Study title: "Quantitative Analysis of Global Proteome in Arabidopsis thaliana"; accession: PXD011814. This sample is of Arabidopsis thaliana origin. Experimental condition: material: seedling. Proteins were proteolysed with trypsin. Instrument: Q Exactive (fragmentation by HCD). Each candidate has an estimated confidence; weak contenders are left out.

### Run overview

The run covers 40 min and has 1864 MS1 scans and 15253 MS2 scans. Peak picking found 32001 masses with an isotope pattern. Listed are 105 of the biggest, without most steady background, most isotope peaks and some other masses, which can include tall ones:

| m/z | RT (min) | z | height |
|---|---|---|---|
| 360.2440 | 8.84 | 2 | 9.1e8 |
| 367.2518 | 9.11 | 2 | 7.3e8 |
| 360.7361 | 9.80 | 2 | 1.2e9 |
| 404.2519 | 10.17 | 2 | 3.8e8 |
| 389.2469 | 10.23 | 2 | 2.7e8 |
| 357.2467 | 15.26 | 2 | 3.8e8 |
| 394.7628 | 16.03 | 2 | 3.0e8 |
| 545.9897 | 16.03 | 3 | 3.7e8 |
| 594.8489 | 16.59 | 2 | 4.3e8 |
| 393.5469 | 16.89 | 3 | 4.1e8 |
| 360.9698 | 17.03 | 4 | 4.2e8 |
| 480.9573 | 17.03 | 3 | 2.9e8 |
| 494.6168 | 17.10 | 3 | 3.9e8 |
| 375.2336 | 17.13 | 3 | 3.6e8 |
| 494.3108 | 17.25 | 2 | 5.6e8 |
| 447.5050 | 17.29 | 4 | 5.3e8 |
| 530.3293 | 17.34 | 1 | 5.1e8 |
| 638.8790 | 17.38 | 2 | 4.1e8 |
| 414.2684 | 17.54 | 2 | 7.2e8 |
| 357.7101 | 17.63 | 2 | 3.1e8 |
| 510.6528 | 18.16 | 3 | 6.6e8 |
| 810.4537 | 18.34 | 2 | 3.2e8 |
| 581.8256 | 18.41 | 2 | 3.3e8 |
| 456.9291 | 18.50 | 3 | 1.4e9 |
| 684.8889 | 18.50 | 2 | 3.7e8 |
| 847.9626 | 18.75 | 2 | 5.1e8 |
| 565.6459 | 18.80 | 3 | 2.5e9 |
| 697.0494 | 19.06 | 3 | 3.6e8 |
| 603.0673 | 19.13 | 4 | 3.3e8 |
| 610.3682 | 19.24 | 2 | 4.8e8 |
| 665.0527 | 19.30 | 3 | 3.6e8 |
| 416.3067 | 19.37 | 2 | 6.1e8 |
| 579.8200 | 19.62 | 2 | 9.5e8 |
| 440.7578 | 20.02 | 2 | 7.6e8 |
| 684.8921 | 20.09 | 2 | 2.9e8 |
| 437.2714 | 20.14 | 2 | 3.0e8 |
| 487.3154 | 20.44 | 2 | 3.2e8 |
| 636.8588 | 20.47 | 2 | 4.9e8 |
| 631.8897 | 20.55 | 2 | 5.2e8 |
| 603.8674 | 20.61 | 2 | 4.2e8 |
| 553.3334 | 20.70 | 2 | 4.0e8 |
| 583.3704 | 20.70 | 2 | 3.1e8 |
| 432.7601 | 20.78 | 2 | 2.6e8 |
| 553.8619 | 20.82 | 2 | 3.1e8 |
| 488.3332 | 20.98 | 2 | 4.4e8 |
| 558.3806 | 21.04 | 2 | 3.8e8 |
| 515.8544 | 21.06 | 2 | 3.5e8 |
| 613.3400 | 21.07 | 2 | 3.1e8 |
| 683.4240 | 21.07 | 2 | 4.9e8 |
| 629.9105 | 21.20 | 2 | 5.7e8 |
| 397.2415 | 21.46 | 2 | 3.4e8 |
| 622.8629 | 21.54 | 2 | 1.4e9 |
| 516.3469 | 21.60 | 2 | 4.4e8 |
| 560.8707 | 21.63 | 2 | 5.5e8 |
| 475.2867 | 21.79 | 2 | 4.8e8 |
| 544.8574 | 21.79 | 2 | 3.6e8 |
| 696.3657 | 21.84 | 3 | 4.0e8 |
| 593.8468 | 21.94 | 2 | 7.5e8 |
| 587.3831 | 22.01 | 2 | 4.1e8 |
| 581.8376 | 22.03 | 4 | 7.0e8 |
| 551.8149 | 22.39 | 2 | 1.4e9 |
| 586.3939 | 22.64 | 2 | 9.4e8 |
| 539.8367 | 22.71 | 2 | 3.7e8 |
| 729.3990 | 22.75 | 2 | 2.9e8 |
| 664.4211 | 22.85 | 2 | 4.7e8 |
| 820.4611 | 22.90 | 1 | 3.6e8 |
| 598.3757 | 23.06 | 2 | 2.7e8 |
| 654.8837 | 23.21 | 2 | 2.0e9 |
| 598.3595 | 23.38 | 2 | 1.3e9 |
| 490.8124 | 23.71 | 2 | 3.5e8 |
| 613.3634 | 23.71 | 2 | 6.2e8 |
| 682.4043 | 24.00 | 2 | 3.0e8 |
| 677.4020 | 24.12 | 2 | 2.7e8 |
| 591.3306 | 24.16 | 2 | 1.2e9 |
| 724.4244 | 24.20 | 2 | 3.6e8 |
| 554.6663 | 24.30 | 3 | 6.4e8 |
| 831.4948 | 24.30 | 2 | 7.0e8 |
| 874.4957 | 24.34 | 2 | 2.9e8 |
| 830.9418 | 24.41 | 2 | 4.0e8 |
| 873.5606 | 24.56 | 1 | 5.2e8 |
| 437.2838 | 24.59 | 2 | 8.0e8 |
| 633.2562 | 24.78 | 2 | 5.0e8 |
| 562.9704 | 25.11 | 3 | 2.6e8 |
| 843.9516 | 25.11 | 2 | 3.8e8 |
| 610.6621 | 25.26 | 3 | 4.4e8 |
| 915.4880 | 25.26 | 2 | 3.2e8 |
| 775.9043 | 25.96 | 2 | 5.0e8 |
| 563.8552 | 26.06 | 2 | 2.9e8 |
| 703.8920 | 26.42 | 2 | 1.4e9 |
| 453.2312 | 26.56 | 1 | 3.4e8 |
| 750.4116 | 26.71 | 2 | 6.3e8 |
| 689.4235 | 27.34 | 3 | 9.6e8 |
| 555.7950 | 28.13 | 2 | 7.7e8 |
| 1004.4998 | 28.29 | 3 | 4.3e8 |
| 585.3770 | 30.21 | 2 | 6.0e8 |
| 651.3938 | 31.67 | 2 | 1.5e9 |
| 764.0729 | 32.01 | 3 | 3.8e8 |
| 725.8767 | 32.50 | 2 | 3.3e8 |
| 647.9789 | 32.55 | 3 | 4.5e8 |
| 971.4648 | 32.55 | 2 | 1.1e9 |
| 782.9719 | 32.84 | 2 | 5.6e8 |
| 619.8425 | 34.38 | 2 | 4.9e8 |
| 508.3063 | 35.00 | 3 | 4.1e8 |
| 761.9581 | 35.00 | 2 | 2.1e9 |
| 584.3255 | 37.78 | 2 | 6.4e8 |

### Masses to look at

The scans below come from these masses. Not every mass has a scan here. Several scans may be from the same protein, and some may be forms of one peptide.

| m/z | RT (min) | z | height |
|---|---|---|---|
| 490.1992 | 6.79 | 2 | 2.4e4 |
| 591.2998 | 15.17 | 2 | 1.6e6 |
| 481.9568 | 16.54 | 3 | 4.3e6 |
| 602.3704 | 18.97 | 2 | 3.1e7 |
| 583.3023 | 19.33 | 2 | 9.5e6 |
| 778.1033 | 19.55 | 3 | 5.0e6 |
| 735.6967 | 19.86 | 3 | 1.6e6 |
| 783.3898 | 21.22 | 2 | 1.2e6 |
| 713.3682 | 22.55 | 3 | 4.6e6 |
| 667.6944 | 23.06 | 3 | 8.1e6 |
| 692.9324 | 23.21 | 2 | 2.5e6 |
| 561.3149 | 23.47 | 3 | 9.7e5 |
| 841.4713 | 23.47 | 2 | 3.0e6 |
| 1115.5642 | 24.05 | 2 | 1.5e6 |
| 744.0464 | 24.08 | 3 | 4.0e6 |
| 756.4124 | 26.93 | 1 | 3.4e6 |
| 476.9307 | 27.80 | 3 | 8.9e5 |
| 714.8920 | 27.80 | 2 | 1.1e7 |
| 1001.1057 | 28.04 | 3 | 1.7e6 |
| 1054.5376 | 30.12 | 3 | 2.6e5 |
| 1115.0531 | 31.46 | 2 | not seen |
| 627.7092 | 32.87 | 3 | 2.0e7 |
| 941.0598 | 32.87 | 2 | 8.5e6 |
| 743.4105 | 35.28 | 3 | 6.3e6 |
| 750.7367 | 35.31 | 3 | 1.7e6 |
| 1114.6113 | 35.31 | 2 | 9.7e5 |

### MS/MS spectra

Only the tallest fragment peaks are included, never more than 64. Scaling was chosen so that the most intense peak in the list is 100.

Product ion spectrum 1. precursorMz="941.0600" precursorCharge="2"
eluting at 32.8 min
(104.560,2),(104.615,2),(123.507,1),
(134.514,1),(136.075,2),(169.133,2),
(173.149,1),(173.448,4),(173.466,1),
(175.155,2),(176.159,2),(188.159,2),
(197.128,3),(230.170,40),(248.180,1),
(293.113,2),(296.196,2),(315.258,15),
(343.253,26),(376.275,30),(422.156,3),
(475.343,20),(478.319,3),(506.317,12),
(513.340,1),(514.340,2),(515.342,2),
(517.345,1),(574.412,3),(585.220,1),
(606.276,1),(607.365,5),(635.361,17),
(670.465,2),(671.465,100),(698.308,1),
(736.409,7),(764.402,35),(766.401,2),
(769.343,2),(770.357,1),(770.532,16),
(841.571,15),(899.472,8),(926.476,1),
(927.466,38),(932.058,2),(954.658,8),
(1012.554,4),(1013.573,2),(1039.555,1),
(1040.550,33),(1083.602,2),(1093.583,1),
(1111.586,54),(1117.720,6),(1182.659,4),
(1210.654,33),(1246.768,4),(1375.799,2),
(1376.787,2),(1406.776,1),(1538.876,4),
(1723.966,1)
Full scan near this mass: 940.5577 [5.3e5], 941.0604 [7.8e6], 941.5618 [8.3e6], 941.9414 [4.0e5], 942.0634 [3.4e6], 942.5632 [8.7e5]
Peptide: (tmt)-IYEEYLAVPVVK(tmt)
Confidence: 0.99
Runners-up: none in contention
Peak identities: 376.28 [y1], 475.34 [y2], 574.41 [y3], 671.47 [y4], 770.53 [y5], 841.57 [y6], 954.66 [y7], 1117.72 [y8], 1246.77 [y9], 1375.80 [y10], 1538.88 [y11], 343.25 [b1], 506.32 [b2], 635.36 [b3], 764.40 [b4], 927.47 [b5], 1040.55 [b6], 1111.59 [b7], 1210.65 [b8], 1406.78 [b10], 1093.58 [b7-H2O], 315.26 [a1], 478.32 [a2], 607.37 [a3], 736.41 [a4], 899.47 [a5], 1012.55 [a6], 1182.66 [a8], 932.06 [prec-H2O++], 169.13 [int(VP-CO)], 197.13 [int(VP)], 293.11 [int(YE)], 296.20 [int(VPV)], 422.16 [int(YEE)], 585.22 [int(YEEY)], 136.08 [imm Y], 230.17 [intact tag]

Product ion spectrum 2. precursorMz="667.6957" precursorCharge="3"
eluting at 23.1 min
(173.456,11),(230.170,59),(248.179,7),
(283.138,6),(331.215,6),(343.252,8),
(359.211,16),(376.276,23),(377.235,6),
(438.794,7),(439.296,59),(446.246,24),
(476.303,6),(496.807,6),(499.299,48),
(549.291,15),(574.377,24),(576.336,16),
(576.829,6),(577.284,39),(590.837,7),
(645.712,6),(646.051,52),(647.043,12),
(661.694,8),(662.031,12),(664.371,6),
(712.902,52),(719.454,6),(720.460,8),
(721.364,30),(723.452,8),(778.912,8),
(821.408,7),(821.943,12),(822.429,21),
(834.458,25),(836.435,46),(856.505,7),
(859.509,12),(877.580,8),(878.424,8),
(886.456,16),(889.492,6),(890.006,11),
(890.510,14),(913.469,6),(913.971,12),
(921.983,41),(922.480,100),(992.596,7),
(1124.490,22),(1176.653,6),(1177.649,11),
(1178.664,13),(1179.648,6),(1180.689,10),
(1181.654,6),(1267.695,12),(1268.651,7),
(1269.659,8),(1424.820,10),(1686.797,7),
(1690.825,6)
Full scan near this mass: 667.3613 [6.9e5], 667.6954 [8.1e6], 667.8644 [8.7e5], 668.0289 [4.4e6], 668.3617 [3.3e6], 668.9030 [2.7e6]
Peptide: (tmt)-ESMPFGMDSGK(tmt)K(tmt)
Confidence: 0.99
Runners-up: none in contention
Peak identities: 376.28 [y1], 877.58 [y4], 439.30 [y4++], 992.60 [y5], 496.81 [y5++], 1180.69 [y7], 590.84 [y7++], 664.37 [y8++], 1424.82 [y9], 712.90 [y9++], 821.94 [y11++], 359.21 [b1], 446.25 [b2], 577.28 [b3], 821.41 [b5], 878.42 [b6], 1124.49 [b8], 331.22 [a1], 549.29 [a3], 661.69 [prec-H2O+++], 662.03 [prec-NH3+++], 230.17 [intact tag]

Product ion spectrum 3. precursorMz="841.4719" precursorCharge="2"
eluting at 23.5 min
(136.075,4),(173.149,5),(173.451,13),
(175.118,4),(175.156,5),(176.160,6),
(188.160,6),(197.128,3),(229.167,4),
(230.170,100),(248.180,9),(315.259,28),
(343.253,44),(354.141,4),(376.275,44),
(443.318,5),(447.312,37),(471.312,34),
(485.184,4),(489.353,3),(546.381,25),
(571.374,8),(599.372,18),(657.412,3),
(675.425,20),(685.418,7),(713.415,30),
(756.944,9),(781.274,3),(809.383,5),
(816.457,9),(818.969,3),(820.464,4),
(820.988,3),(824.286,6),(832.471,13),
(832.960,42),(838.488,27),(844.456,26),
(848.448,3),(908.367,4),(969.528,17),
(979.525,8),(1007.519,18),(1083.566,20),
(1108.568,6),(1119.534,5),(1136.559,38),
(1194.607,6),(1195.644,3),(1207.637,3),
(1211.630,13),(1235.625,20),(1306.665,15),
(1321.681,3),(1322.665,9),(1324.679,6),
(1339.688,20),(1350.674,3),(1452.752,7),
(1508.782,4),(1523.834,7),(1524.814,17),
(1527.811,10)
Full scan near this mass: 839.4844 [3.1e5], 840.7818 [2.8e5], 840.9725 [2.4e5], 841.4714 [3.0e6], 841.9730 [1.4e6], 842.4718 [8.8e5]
Peptide: (tmt)-IQQNMYEVAK(tmt)
Confidence: 0.99
Runners-up: none in contention
Peak identities: 376.28 [y1], 447.31 [y2], 546.38 [y3], 675.43 [y4], 838.49 [y5], 969.53 [y6], 1083.57 [y7], 1211.63 [y8], 1339.69 [y9], 343.25 [b1], 471.31 [b2], 599.37 [b3], 713.42 [b4], 844.46 [b5], 1007.52 [b6], 1136.56 [b7], 1235.63 [b8], 1306.67 [b9], 657.41 [y4-H2O], 1194.61 [y8-NH3], 1321.68 [y9-H2O], 1322.67 [y9-NH3], 1119.53 [b7-NH3], 315.26 [a1], 443.32 [a2], 571.37 [a3], 685.42 [a4], 816.46 [a5], 979.53 [a6], 1108.57 [a7], 1207.64 [a8], 832.47 [prec-H2O++], 832.96 [prec-NH3++], 136.08 [imm Y], 230.17 [intact tag]

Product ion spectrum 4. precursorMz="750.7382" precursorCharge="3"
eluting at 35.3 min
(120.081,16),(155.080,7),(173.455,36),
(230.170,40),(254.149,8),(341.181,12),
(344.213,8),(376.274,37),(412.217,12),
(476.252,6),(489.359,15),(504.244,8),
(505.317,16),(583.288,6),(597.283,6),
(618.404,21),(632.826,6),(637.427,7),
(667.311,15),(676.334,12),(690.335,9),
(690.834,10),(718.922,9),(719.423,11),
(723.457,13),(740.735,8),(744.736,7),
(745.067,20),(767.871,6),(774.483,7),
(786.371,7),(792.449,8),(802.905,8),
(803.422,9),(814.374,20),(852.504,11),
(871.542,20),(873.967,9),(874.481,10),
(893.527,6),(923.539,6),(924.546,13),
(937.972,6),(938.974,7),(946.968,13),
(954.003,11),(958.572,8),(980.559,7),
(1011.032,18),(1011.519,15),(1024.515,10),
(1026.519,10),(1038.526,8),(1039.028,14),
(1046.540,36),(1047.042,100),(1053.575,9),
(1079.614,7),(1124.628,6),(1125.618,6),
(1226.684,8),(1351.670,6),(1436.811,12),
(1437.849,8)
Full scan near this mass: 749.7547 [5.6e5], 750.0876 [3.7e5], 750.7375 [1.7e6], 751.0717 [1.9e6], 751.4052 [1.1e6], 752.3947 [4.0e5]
Peptide: unidentified

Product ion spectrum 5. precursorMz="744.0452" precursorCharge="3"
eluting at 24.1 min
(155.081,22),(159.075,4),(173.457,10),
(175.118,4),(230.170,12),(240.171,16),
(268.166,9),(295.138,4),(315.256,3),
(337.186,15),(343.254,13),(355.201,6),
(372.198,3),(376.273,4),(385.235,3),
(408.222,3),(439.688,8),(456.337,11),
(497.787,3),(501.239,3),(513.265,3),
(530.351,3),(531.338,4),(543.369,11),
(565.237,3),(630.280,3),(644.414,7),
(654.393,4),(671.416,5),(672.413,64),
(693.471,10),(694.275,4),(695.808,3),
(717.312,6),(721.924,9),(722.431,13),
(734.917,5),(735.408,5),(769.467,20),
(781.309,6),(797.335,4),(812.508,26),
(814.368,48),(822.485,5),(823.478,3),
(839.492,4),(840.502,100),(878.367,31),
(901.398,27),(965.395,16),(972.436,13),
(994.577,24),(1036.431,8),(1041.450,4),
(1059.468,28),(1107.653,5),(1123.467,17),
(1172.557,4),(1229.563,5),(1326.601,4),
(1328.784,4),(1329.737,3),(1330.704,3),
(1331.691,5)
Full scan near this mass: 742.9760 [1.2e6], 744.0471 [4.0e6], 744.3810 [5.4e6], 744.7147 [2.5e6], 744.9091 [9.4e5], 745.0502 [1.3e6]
Peptide: (tmt)-LLSEPAPGISASPSEENM(ox)R
Confidence: 0.99
Runners-up: none in contention
Peak identities: 175.12 [y1], 565.24 [y4], 694.28 [y5], 781.31 [y6], 878.37 [y7], 439.69 [y7++], 965.40 [y8], 1036.43 [y9], 1123.47 [y10], 695.81 [y13++], 343.25 [b1], 456.34 [b2], 543.37 [b3], 672.41 [b4], 769.47 [b5], 840.50 [b6], 994.58 [b8], 1107.65 [b9], 372.20 [y3-CH4SO], 501.24 [y4-CH4SO], 630.28 [y5-CH4SO], 717.31 [y6-CH4SO], 814.37 [y7-CH4SO], 901.40 [y8-CH4SO], 972.44 [y9-CH4SO], 1059.47 [y10-CH4SO], 1172.56 [y11-CH4SO], 654.39 [b4-H2O], 822.49 [b6-H2O], 315.26 [a1], 644.41 [a4], 812.51 [a6], 155.08 [int(PG)], 159.08 [int(SA)], 268.17 [int(PGI)], 513.27 [int(PGISAS)], 230.17 [intact tag]

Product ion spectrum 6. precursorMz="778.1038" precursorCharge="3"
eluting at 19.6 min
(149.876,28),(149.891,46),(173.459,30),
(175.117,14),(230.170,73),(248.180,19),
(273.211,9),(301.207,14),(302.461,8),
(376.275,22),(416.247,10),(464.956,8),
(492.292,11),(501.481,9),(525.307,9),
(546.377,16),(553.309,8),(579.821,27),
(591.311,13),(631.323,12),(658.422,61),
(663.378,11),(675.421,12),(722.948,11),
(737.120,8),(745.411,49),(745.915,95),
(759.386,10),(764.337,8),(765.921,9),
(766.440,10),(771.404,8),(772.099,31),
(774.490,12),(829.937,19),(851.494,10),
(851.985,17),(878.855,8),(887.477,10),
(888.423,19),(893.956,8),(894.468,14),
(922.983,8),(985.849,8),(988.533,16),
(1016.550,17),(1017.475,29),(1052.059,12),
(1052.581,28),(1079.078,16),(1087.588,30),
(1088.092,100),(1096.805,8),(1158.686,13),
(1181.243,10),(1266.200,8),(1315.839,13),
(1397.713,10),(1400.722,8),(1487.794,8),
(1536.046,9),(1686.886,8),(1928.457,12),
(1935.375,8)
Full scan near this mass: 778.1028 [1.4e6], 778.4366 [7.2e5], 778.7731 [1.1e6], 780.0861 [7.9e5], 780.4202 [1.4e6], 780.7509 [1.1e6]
Peptide: (tmt)-AGSGEGAEEPSK(tmt)VEGLK(tmt)
Confidence: 0.99
Runners-up: none in contention
Peak identities: 376.28 [y1], 546.38 [y3], 675.42 [y4], 774.49 [y5], 1315.84 [y8], 658.42 [y8++], 722.95 [y9++], 851.49 [y12++], 1016.55 [y16++], 301.21 [b1], 631.32 [b5], 759.39 [b7], 888.42 [b8], 1017.48 [b9], 893.96 [b14++], 771.40 [b12-NH3++], 273.21 [a1], 772.10 [prec-H2O+++], 230.17 [intact tag]

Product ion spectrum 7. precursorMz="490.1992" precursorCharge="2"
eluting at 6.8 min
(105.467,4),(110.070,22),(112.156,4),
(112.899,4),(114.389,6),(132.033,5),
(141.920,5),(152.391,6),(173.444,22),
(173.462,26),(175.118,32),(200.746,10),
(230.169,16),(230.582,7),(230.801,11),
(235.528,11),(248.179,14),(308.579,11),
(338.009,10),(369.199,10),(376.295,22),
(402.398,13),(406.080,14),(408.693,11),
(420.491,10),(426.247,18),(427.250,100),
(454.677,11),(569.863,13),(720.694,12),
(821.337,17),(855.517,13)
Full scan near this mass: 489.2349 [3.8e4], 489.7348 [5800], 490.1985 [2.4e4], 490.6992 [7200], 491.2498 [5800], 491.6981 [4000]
Peptide: none found

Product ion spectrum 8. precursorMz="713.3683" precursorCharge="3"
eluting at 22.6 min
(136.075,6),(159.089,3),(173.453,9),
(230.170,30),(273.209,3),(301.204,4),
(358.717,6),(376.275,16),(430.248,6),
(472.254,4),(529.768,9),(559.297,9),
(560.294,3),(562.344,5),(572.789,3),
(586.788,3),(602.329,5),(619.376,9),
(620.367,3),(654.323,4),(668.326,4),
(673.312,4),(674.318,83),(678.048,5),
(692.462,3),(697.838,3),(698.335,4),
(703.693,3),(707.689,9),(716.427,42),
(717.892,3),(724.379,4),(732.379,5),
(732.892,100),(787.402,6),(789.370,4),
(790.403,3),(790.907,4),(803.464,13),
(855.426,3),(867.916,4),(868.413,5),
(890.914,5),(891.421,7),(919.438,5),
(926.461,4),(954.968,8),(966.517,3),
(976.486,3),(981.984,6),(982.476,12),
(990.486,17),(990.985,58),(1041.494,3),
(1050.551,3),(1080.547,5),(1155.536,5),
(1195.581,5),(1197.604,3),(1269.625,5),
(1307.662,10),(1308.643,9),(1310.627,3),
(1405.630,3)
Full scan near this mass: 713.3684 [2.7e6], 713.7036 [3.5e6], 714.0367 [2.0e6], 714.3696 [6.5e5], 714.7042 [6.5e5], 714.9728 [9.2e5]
Peptide: (tmt)-AEEDLRDNYSPGWK(tmt)
Confidence: 0.99
Runners-up: none in contention
Peak identities: 376.28 [y1], 619.38 [y3], 716.43 [y4], 358.72 [y4++], 803.46 [y5], 966.52 [y6], 1195.58 [y8], 732.89 [y10++], 790.40 [y11++], 919.44 [y13++], 301.20 [b1], 430.25 [b2], 559.30 [b3], 674.32 [b4], 787.40 [b5], 472.25 [b6++], 529.77 [b7++], 586.79 [b8++], 668.33 [b9++], 724.38 [y10-NH3++], 1041.49 [b7-NH3], 1155.54 [b8-NH3], 1405.63 [b10-NH3], 273.21 [a1], 707.69 [prec-NH3+++], 136.08 [imm Y], 159.09 [imm W], 230.17 [intact tag], 790.91 [y11++ isotope]

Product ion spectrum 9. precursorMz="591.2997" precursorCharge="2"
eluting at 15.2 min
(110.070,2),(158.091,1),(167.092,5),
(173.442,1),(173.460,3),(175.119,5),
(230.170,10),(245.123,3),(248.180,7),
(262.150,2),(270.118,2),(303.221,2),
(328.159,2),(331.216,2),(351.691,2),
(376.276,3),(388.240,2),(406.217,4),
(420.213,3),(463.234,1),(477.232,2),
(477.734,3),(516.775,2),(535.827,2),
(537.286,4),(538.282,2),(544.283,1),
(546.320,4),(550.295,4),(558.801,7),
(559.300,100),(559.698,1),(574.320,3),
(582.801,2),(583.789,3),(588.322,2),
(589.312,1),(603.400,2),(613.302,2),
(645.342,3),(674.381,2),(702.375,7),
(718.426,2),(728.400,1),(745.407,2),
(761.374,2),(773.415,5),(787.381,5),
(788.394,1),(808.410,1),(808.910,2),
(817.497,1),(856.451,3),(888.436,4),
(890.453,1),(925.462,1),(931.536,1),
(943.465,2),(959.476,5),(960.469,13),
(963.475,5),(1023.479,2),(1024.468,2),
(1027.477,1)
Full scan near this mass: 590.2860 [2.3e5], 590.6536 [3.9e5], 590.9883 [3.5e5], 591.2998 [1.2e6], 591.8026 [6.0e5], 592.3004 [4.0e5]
Peptide: (tmt)-TGWQAM(ox)SR
Confidence: 0.90
Runners-up: none in contention
Peak identities: 175.12 [y1], 262.15 [y2], 331.22 [b1], 388.24 [b2], 574.32 [b3], 702.38 [b4], 773.42 [b5], 158.09 [y1-NH3], 245.12 [y2-NH3], 544.28 [y5-CH4SO], 787.38 [y7-CH4SO], 856.45 [b6-CH4SO], 303.22 [a1], 546.32 [a3], 674.38 [a4], 559.30 [prec-CH4SO++], 230.17 [intact tag]

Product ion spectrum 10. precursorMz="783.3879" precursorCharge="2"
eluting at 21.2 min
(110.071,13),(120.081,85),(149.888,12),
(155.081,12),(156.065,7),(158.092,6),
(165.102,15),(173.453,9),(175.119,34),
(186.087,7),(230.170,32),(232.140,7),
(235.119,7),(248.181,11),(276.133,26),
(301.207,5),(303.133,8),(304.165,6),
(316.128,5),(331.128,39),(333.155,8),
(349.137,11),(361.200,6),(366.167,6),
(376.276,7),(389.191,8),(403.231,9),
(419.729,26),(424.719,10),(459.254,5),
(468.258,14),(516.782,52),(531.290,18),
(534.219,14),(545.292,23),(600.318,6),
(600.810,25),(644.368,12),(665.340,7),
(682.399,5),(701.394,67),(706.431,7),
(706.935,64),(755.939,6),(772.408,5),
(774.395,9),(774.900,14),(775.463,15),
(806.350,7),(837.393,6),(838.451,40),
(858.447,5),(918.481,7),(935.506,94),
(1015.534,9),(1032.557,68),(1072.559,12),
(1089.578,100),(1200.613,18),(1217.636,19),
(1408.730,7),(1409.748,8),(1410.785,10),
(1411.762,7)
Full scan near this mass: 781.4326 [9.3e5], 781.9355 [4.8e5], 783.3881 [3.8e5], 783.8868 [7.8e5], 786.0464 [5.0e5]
Peptide: no peptide assigned

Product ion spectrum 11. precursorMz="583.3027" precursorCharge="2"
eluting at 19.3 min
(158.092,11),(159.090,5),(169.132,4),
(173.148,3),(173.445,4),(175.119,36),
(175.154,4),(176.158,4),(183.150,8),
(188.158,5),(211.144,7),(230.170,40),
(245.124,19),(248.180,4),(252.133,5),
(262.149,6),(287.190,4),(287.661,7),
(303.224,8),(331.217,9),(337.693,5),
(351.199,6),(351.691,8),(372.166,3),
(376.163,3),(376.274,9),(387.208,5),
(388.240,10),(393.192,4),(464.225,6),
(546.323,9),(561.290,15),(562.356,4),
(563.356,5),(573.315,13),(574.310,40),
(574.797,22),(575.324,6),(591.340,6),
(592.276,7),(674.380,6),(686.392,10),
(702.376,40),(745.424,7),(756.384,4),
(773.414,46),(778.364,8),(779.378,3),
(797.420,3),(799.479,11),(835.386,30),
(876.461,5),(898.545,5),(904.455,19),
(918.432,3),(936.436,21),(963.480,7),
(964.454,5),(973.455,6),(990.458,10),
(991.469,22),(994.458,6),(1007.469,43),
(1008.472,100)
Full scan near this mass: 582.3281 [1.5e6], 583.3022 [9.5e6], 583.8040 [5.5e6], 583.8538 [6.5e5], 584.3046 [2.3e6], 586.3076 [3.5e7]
Relative to scan 9, the neutral mass is about 15.99 Da lighter. The peaks in common include scan 9's b1, b2, b3, b4, b5, y1 and y2.
Peptide: (tmt)-TGWQAMSR
Confidence: 0.99
Runners-up: none in contention
Peak identities: 175.12 [y1], 262.15 [y2], 393.19 [y3], 464.23 [y4], 592.28 [y5], 778.36 [y6], 835.39 [y7], 331.22 [b1], 388.24 [b2], 574.31 [b3], 702.38 [b4], 773.41 [b5], 904.46 [b6], 158.09 [y1-NH3], 245.12 [y2-NH3], 376.16 [y3-NH3], 756.38 [b5-NH3], 303.22 [a1], 546.32 [a3], 674.38 [a4], 876.46 [a6], 574.80 [prec-NH3++], 372.17 [int(GWQ)], 159.09 [imm W], 230.17 [intact tag]

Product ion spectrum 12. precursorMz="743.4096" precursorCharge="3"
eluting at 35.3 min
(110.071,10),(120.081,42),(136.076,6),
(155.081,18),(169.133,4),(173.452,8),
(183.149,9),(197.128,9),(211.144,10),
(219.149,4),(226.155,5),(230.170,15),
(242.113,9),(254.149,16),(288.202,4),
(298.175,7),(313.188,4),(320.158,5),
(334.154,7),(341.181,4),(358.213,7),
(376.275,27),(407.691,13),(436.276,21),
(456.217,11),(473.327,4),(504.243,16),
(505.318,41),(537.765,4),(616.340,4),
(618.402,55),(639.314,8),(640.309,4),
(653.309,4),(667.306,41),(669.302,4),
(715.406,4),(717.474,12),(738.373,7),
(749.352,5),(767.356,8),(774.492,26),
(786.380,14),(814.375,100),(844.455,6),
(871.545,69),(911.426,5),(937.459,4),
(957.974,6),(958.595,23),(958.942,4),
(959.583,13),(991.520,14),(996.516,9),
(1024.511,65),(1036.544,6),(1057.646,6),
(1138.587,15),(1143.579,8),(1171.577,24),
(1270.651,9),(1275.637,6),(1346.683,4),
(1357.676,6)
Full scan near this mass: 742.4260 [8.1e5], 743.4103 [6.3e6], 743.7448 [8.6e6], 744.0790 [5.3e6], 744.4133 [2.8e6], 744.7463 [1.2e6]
Peptide: (tmt)-NC(cam)YFPLFVSPGVLEK(tmt)
Confidence: 0.99
Runners-up: none in contention
Peak identities: 376.28 [y1], 505.32 [y2], 618.40 [y3], 717.47 [y4], 774.49 [y5], 871.55 [y6], 436.28 [y6++], 1057.65 [y8], 504.24 [b2], 667.31 [b3], 814.38 [b4], 911.43 [b5], 1024.51 [b6], 1171.58 [b7], 1270.65 [b8], 1357.68 [b9], 639.31 [a3], 786.38 [a4], 996.52 [a6], 1143.58 [a7], 155.08 [int(PG)], 183.15 [int(PL-CO)], 211.14 [int(PL)], 242.11 [int(SPG)], 254.15 [int(PGV)], 341.18 [int(VSPG)], 358.21 [int(FPL)], 120.08 [imm F], 136.08 [imm Y], 230.17 [intact tag]

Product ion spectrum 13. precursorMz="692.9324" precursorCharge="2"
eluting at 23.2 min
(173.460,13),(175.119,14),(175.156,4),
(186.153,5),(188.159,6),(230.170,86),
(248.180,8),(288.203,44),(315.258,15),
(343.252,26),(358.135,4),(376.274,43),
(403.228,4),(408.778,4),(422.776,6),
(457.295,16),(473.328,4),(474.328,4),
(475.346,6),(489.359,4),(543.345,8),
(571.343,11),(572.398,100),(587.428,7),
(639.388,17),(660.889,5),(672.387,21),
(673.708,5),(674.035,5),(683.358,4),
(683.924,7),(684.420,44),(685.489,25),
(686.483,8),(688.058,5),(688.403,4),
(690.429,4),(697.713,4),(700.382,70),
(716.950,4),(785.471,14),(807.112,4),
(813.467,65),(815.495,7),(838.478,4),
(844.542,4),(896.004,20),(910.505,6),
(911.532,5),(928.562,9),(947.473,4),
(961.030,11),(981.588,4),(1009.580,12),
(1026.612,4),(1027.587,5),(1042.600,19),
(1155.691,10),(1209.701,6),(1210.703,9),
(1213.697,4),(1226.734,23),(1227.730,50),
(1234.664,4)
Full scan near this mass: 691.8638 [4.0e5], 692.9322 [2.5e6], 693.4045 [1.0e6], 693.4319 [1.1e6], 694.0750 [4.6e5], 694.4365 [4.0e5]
Peptide: (tmt)-LNNELPVK(tmt)
Confidence: 0.99
Runners-up: none in contention
Peak identities: 376.27 [y1], 475.35 [y2], 572.40 [y3], 685.49 [y4], 928.56 [y6], 1042.60 [y7], 343.25 [b1], 457.30 [b2], 571.34 [b3], 700.38 [b4], 813.47 [b5], 910.51 [b6], 1009.58 [b7], 911.53 [y6-NH3], 683.36 [b4-NH3], 315.26 [a1], 543.35 [a3], 672.39 [a4], 785.47 [a5], 981.59 [a7], 683.92 [prec-H2O++], 684.42 [prec-NH3++], 358.14 [int(NNE)], 230.17 [intact tag]

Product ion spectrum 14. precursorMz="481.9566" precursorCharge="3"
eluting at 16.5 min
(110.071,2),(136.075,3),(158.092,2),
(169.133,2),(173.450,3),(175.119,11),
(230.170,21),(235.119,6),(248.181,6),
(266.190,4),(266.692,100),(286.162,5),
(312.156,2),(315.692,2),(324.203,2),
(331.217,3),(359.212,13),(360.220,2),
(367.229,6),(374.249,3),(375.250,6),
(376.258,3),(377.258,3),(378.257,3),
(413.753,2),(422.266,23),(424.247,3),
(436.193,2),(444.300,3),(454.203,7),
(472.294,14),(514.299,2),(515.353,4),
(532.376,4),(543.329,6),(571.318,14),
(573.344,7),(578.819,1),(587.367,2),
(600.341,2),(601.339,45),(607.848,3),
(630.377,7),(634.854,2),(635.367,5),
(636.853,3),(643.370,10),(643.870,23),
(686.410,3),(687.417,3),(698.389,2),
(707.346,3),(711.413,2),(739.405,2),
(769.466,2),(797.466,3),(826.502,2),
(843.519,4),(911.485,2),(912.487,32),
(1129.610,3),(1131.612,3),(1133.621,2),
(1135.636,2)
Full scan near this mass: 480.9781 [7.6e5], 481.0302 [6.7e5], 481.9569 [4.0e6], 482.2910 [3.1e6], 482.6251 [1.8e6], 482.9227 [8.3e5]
Peptide: (tmt)-ELEPVDK(tmt)R
Confidence: 0.99
Runners-up: none in contention
Peak identities: 175.12 [y1], 532.38 [y2], 266.69 [y2++], 324.20 [y3++], 843.52 [y5], 422.27 [y5++], 543.33 [y7++], 359.21 [b1], 472.29 [b2], 601.34 [b3], 698.39 [b4], 797.47 [b5], 912.49 [b6], 158.09 [y1-NH3], 515.35 [y2-NH3], 630.38 [y3-NH3], 315.69 [y3-NH3++], 826.50 [y5-NH3], 413.75 [y5-NH3++], 331.22 [a1], 444.30 [a2], 573.34 [a3], 769.47 [a5], 312.16 [int(PVD)], 230.17 [intact tag]

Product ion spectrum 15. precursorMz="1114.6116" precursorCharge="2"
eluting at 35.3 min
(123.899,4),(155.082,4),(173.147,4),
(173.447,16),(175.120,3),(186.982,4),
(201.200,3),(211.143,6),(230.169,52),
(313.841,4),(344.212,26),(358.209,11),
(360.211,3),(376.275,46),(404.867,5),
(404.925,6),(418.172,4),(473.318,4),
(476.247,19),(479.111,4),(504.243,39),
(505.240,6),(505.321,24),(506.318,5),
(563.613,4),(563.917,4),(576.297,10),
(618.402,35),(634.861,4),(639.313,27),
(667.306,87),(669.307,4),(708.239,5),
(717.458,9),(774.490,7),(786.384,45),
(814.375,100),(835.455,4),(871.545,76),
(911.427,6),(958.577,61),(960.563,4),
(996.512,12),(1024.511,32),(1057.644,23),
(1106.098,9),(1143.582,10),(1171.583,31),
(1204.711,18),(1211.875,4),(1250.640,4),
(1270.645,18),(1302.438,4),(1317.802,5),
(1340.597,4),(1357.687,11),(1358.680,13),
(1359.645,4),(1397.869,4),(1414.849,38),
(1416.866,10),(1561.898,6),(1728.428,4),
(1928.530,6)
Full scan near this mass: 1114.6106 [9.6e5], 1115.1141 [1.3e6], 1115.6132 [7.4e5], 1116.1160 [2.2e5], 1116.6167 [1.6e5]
Same neutral mass as scan 12, in a different charge state and at about the same time. Shared peaks include scan 12's b8, b9, y1, y2, y3, y5, y6 and y8.
Peptide: (tmt)-NC(cam)YFPLFVSPGVLEK(tmt)
Confidence: 0.99
Runners-up: none in contention
Peak identities: 376.28 [y1], 505.32 [y2], 618.40 [y3], 774.49 [y5], 871.55 [y6], 958.58 [y7], 1057.64 [y8], 1204.71 [y9], 1317.80 [y10], 1414.85 [y11], 344.21 [b1], 504.24 [b2], 667.31 [b3], 814.38 [b4], 911.43 [b5], 1024.51 [b6], 1171.58 [b7], 1270.65 [b8], 1357.69 [b9], 476.25 [a2], 639.31 [a3], 786.38 [a4], 996.51 [a6], 1143.58 [a7], 1106.10 [prec-NH3++], 155.08 [int(PG)], 211.14 [int(PL)], 358.21 [int(FPL)], 230.17 [intact tag], 1358.68 [b9 isotope]

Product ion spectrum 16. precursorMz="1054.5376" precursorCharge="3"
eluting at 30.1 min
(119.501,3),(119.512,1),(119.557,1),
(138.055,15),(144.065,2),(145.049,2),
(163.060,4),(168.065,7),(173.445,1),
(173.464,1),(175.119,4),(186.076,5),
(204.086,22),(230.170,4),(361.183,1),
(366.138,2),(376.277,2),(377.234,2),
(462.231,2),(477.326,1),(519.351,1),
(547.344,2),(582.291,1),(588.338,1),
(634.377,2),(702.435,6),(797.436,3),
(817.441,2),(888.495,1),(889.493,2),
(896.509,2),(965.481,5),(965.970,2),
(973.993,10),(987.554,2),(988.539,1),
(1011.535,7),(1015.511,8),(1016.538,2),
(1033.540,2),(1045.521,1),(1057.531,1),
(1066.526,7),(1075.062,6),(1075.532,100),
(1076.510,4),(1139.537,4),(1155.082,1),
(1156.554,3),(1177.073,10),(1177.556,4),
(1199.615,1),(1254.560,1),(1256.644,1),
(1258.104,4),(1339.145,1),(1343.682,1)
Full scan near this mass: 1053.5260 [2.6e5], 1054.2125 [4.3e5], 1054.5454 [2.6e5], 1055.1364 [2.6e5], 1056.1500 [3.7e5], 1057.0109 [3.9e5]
Peptide: (tmt)-NMITGAAQM(ox)DGGILVVSGPDGPMPQTK(tmt) picked at isotope +2
Confidence: 0.90
Runners-up: none in contention
Peak identities: 376.28 [y1], 477.33 [y2], 702.44 [y4], 987.55 [y7], 1199.62 [y9], 1256.64 [y10], 1343.68 [y11], 588.34 [b3], 817.44 [b6], 888.50 [b7], 1016.54 [b8], 988.54 [a8], 230.17 [intact tag], 889.49 [b7 isotope]

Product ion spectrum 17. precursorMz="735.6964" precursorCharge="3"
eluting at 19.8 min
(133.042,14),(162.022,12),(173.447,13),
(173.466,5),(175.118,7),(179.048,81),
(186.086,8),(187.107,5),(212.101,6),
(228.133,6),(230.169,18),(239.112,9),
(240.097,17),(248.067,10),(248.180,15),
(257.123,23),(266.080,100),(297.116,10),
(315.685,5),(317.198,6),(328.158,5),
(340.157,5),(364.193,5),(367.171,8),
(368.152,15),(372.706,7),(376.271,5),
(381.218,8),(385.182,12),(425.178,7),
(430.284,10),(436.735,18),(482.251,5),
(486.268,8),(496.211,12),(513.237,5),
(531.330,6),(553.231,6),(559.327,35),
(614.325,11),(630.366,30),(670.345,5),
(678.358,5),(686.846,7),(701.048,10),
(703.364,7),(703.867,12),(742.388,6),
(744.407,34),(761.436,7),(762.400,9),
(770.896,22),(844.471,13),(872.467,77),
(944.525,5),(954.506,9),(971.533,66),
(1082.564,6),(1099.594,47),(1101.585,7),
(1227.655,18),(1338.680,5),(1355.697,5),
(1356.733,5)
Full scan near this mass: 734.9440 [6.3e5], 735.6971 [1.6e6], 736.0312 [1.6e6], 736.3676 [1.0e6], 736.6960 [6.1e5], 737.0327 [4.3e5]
Peptide: (tmt)-SLEANQVQQQQGAAASVSC(cam)
Confidence: 0.99
Runners-up: none in contention
Peak identities: 179.05 [y1], 266.08 [y2], 317.20 [b1], 430.28 [b2], 559.33 [b3], 630.37 [b4], 744.41 [b5], 872.47 [b6], 971.53 [b7], 1099.59 [b8], 1227.66 [b9], 1355.70 [b10], 248.07 [y2-H2O], 954.51 [b7-NH3], 1082.56 [b8-NH3], 1338.68 [b10-NH3], 531.33 [a3], 844.47 [a6], 186.09 [int(AN)], 187.11 [int(SV)], 228.13 [int(QV)], 257.12 [int(QQ)], 328.16 [int(QGAA)], 385.18 [int(QQQ)], 513.24 [int(QQQQ)], 133.04 [imm C(cam)], 230.17 [intact tag]

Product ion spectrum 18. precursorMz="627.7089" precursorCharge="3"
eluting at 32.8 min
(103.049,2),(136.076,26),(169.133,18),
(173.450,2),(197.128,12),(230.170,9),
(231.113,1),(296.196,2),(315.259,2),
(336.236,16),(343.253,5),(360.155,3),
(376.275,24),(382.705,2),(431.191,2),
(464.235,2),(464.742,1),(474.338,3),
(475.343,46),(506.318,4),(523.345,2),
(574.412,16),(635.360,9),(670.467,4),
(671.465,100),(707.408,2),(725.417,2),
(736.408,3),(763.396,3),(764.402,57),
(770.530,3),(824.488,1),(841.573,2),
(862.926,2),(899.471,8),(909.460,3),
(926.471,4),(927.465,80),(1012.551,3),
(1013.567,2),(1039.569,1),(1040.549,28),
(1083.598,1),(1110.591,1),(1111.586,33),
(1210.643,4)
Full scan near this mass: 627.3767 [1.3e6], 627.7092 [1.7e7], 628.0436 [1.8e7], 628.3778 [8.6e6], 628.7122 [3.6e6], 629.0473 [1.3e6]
The same neutral mass as scan 1, in a different charge state and at about the same time. Recurring here: scan 1's b6, b7, y1, y2, y3, y4, y5 and y6.
Peptide: (tmt)-IYEEYLAVPVVK(tmt)
Confidence: 0.99
Runners-up: none in contention
Peak identities: 376.28 [y1], 475.34 [y2], 574.41 [y3], 671.47 [y4], 336.24 [y4++], 770.53 [y5], 841.57 [y6], 343.25 [b1], 506.32 [b2], 635.36 [b3], 764.40 [b4], 927.47 [b5], 1040.55 [b6], 1111.59 [b7], 909.46 [b5-H2O], 315.26 [a1], 736.41 [a4], 899.47 [a5], 1012.55 [a6], 1083.60 [a7], 169.13 [int(VP-CO)], 197.13 [int(VP)], 296.20 [int(VPV)], 136.08 [imm Y], 230.17 [intact tag]

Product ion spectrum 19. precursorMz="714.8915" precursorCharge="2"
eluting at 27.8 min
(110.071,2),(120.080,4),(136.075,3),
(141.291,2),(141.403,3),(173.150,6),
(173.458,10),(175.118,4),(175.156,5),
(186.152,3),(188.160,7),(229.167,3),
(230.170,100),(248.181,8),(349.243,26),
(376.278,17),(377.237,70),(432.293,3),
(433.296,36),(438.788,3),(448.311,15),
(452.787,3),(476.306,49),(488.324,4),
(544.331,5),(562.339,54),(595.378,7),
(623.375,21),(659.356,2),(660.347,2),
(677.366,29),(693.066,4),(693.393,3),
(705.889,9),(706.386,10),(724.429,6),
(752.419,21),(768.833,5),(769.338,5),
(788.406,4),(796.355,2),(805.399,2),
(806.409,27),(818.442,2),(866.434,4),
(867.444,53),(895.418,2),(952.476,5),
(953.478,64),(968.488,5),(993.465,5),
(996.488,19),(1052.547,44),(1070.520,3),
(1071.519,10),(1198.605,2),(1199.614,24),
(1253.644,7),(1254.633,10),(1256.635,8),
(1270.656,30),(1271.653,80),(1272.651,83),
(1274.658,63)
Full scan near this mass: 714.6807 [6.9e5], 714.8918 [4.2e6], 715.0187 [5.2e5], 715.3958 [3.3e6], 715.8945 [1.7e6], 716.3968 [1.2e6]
Peptide: (tmt)-FVFEDEGK(tmt)
Confidence: 0.99
Runners-up: none in contention
Peak identities: 376.28 [y1], 433.30 [y2], 562.34 [y3], 677.37 [y4], 806.41 [y5], 953.48 [y6], 1052.55 [y7], 377.24 [b1], 476.31 [b2], 623.38 [b3], 752.42 [b4], 867.44 [b5], 996.49 [b6], 544.33 [y3-H2O], 659.36 [y4-H2O], 660.35 [y4-NH3], 349.24 [a1], 448.31 [a2], 595.38 [a3], 968.49 [a6], 705.89 [prec-H2O++], 120.08 [imm F], 230.17 [intact tag], 706.39 [prec-H2O++ isotope]

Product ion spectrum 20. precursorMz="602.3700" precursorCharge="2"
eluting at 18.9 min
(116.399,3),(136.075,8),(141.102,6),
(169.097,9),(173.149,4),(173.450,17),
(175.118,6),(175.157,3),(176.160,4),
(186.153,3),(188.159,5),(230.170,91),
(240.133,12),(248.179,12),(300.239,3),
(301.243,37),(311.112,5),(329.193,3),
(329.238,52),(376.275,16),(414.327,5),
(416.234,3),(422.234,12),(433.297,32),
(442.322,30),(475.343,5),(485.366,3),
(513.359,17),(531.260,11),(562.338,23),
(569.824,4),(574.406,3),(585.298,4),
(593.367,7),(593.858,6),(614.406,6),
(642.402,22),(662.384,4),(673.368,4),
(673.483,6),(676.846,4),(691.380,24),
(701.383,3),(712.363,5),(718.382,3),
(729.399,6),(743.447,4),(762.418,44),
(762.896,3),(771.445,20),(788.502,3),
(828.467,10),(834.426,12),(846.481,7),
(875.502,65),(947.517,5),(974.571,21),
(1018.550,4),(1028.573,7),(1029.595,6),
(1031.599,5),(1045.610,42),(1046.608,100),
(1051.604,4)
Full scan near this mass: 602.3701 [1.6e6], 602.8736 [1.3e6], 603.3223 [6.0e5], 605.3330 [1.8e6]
Peptide: (tmt)-VLAEEGK(tmt)
Confidence: 0.95
Runners-up: none in contention
Peak identities: 376.28 [y1], 433.30 [y2], 562.34 [y3], 691.38 [y4], 762.42 [y5], 875.50 [y6], 329.24 [b1], 442.32 [b2], 513.36 [b3], 642.40 [b4], 771.45 [b5], 828.47 [b6], 673.37 [y4-H2O], 301.24 [a1], 414.33 [a2], 485.37 [a3], 614.41 [a4], 743.45 [a5], 593.37 [prec-H2O++], 593.86 [prec-NH3++], 230.17 [intact tag]

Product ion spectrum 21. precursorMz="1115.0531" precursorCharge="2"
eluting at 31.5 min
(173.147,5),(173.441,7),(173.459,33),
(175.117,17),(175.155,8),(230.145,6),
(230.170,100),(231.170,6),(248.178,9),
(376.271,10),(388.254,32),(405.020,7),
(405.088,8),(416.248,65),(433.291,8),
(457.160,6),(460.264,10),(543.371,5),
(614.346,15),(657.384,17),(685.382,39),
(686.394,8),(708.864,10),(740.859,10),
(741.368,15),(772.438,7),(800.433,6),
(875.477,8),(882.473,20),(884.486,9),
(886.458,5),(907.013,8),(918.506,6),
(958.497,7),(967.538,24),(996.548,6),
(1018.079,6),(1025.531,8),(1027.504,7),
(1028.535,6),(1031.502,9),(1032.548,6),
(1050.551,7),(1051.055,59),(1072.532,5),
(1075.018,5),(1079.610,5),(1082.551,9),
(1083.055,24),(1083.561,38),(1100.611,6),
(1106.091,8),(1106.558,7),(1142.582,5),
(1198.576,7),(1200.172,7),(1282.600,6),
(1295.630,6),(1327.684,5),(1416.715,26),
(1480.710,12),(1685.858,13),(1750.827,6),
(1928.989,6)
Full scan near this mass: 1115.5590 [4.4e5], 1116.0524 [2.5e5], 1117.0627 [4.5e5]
Peptide: (tmt)-WPTAPPGM(ox)DM(ox)PVVEVWR
Confidence: 0.70
Runners-up: none in contention
Peak identities: 175.12 [y1], 460.26 [y3], 884.49 [y7], 416.25 [b1], 614.35 [b3], 685.38 [b4], 1083.56 [b8], 1198.58 [b9], 1082.55 [y9-CH4SO], 1480.71 [y13-CH4SO], 918.51 [b7-H2O], 388.25 [a1], 657.38 [a4], 1083.06 [prec-CH4SO++], 1106.56 [prec-NH3++], 230.17 [intact tag]

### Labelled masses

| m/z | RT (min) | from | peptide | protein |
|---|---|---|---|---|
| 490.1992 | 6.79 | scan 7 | unassigned | - |
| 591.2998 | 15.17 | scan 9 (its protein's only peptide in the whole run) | (tmt)-TGWQAM(ox)SR | EXPA1 (rests on one peptide) |
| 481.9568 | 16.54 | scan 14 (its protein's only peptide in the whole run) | (tmt)-ELEPVDK(tmt)R | PUX3 (rests on one peptide) |
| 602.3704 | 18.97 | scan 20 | (tmt)-VLAEEGK(tmt) | TUFA |
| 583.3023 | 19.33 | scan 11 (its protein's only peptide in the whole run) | (tmt)-TGWQAMSR | EXPA1 (rests on one peptide) |
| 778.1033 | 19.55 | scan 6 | (tmt)-AGSGEGAEEPSK(tmt)VEGLK(tmt) | MBD10 |
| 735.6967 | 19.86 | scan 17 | (tmt)-SLEANQVQQQQGAAASVSC(cam) | MBD10 |
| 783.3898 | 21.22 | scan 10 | unassigned | - |
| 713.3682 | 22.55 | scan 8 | (tmt)-AEEDLRDNYSPGWK(tmt) | At3g62120 |
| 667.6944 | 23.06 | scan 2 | (tmt)-ESMPFGMDSGK(tmt)K(tmt) | JAL22 |
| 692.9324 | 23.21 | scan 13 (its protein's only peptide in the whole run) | (tmt)-LNNELPVK(tmt) | Palmitoyl-protein thioesterase 1 (Q93Y57) (rests on one peptide) |
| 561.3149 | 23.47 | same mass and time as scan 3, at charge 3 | (tmt)-IQQNMYEVAK(tmt) | At3g62120 |
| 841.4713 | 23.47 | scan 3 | (tmt)-IQQNMYEVAK(tmt) | At3g62120 |
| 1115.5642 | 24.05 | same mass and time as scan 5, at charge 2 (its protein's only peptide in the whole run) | (tmt)-LLSEPAPGISASPSEENM(ox)R | UBC36 (rests on one peptide) |
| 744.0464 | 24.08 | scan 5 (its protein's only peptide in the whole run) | (tmt)-LLSEPAPGISASPSEENM(ox)R | UBC36 (rests on one peptide) |
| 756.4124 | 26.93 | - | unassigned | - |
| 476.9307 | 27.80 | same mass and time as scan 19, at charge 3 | (tmt)-FVFEDEGK(tmt) | JAL22 |
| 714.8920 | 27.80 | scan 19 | (tmt)-FVFEDEGK(tmt) | JAL22 |
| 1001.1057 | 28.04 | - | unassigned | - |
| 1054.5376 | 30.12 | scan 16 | (tmt)-NMITGAAQM(ox)DGGILVVSGPDGPMPQTK(tmt) picked at isotope +2 | TUFA |
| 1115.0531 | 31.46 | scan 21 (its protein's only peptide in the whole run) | (tmt)-WPTAPPGM(ox)DM(ox)PVVEVWR (uncertain) | PAB, if the peptide is right (rests on one peptide) |
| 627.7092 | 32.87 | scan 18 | (tmt)-IYEEYLAVPVVK(tmt) | At3g62120 |
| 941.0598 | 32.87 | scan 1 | (tmt)-IYEEYLAVPVVK(tmt) | At3g62120 |
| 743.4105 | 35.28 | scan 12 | (tmt)-NC(cam)YFPLFVSPGVLEK(tmt) | At3g62120 |
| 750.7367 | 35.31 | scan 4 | unassigned | - |
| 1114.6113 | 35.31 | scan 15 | (tmt)-NC(cam)YFPLFVSPGVLEK(tmt) | At3g62120 |

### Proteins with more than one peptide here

- Scans 1, 3, 8, 12, 15 and 18: 4 peptides of Proline--tRNA ligase, cytoplasmic (At3g62120, Q9M1R2). These scans cover residues 108-122, 229-240, 368-381 and 435-444 of its 530 residues.
- Scans 2 and 19: 2 peptides of Jacalin-related lectin 22 (JAL22, O80950). These scans cover residues 124-131 and 412-423 of its 458 residues.
- Scans 6 and 17: 2 peptides of Methyl-CpG-binding domain-containing protein 10 (MBD10, Q9XI36). These scans cover residues 226-242 and 366-384 of its 384 residues.
- Scans 16 and 20: 2 peptides of Elongation factor Tu, mitochondrial (TUFA, Q9ZT91). These scans cover residues 90-96 and 146-172 of its 454 residues.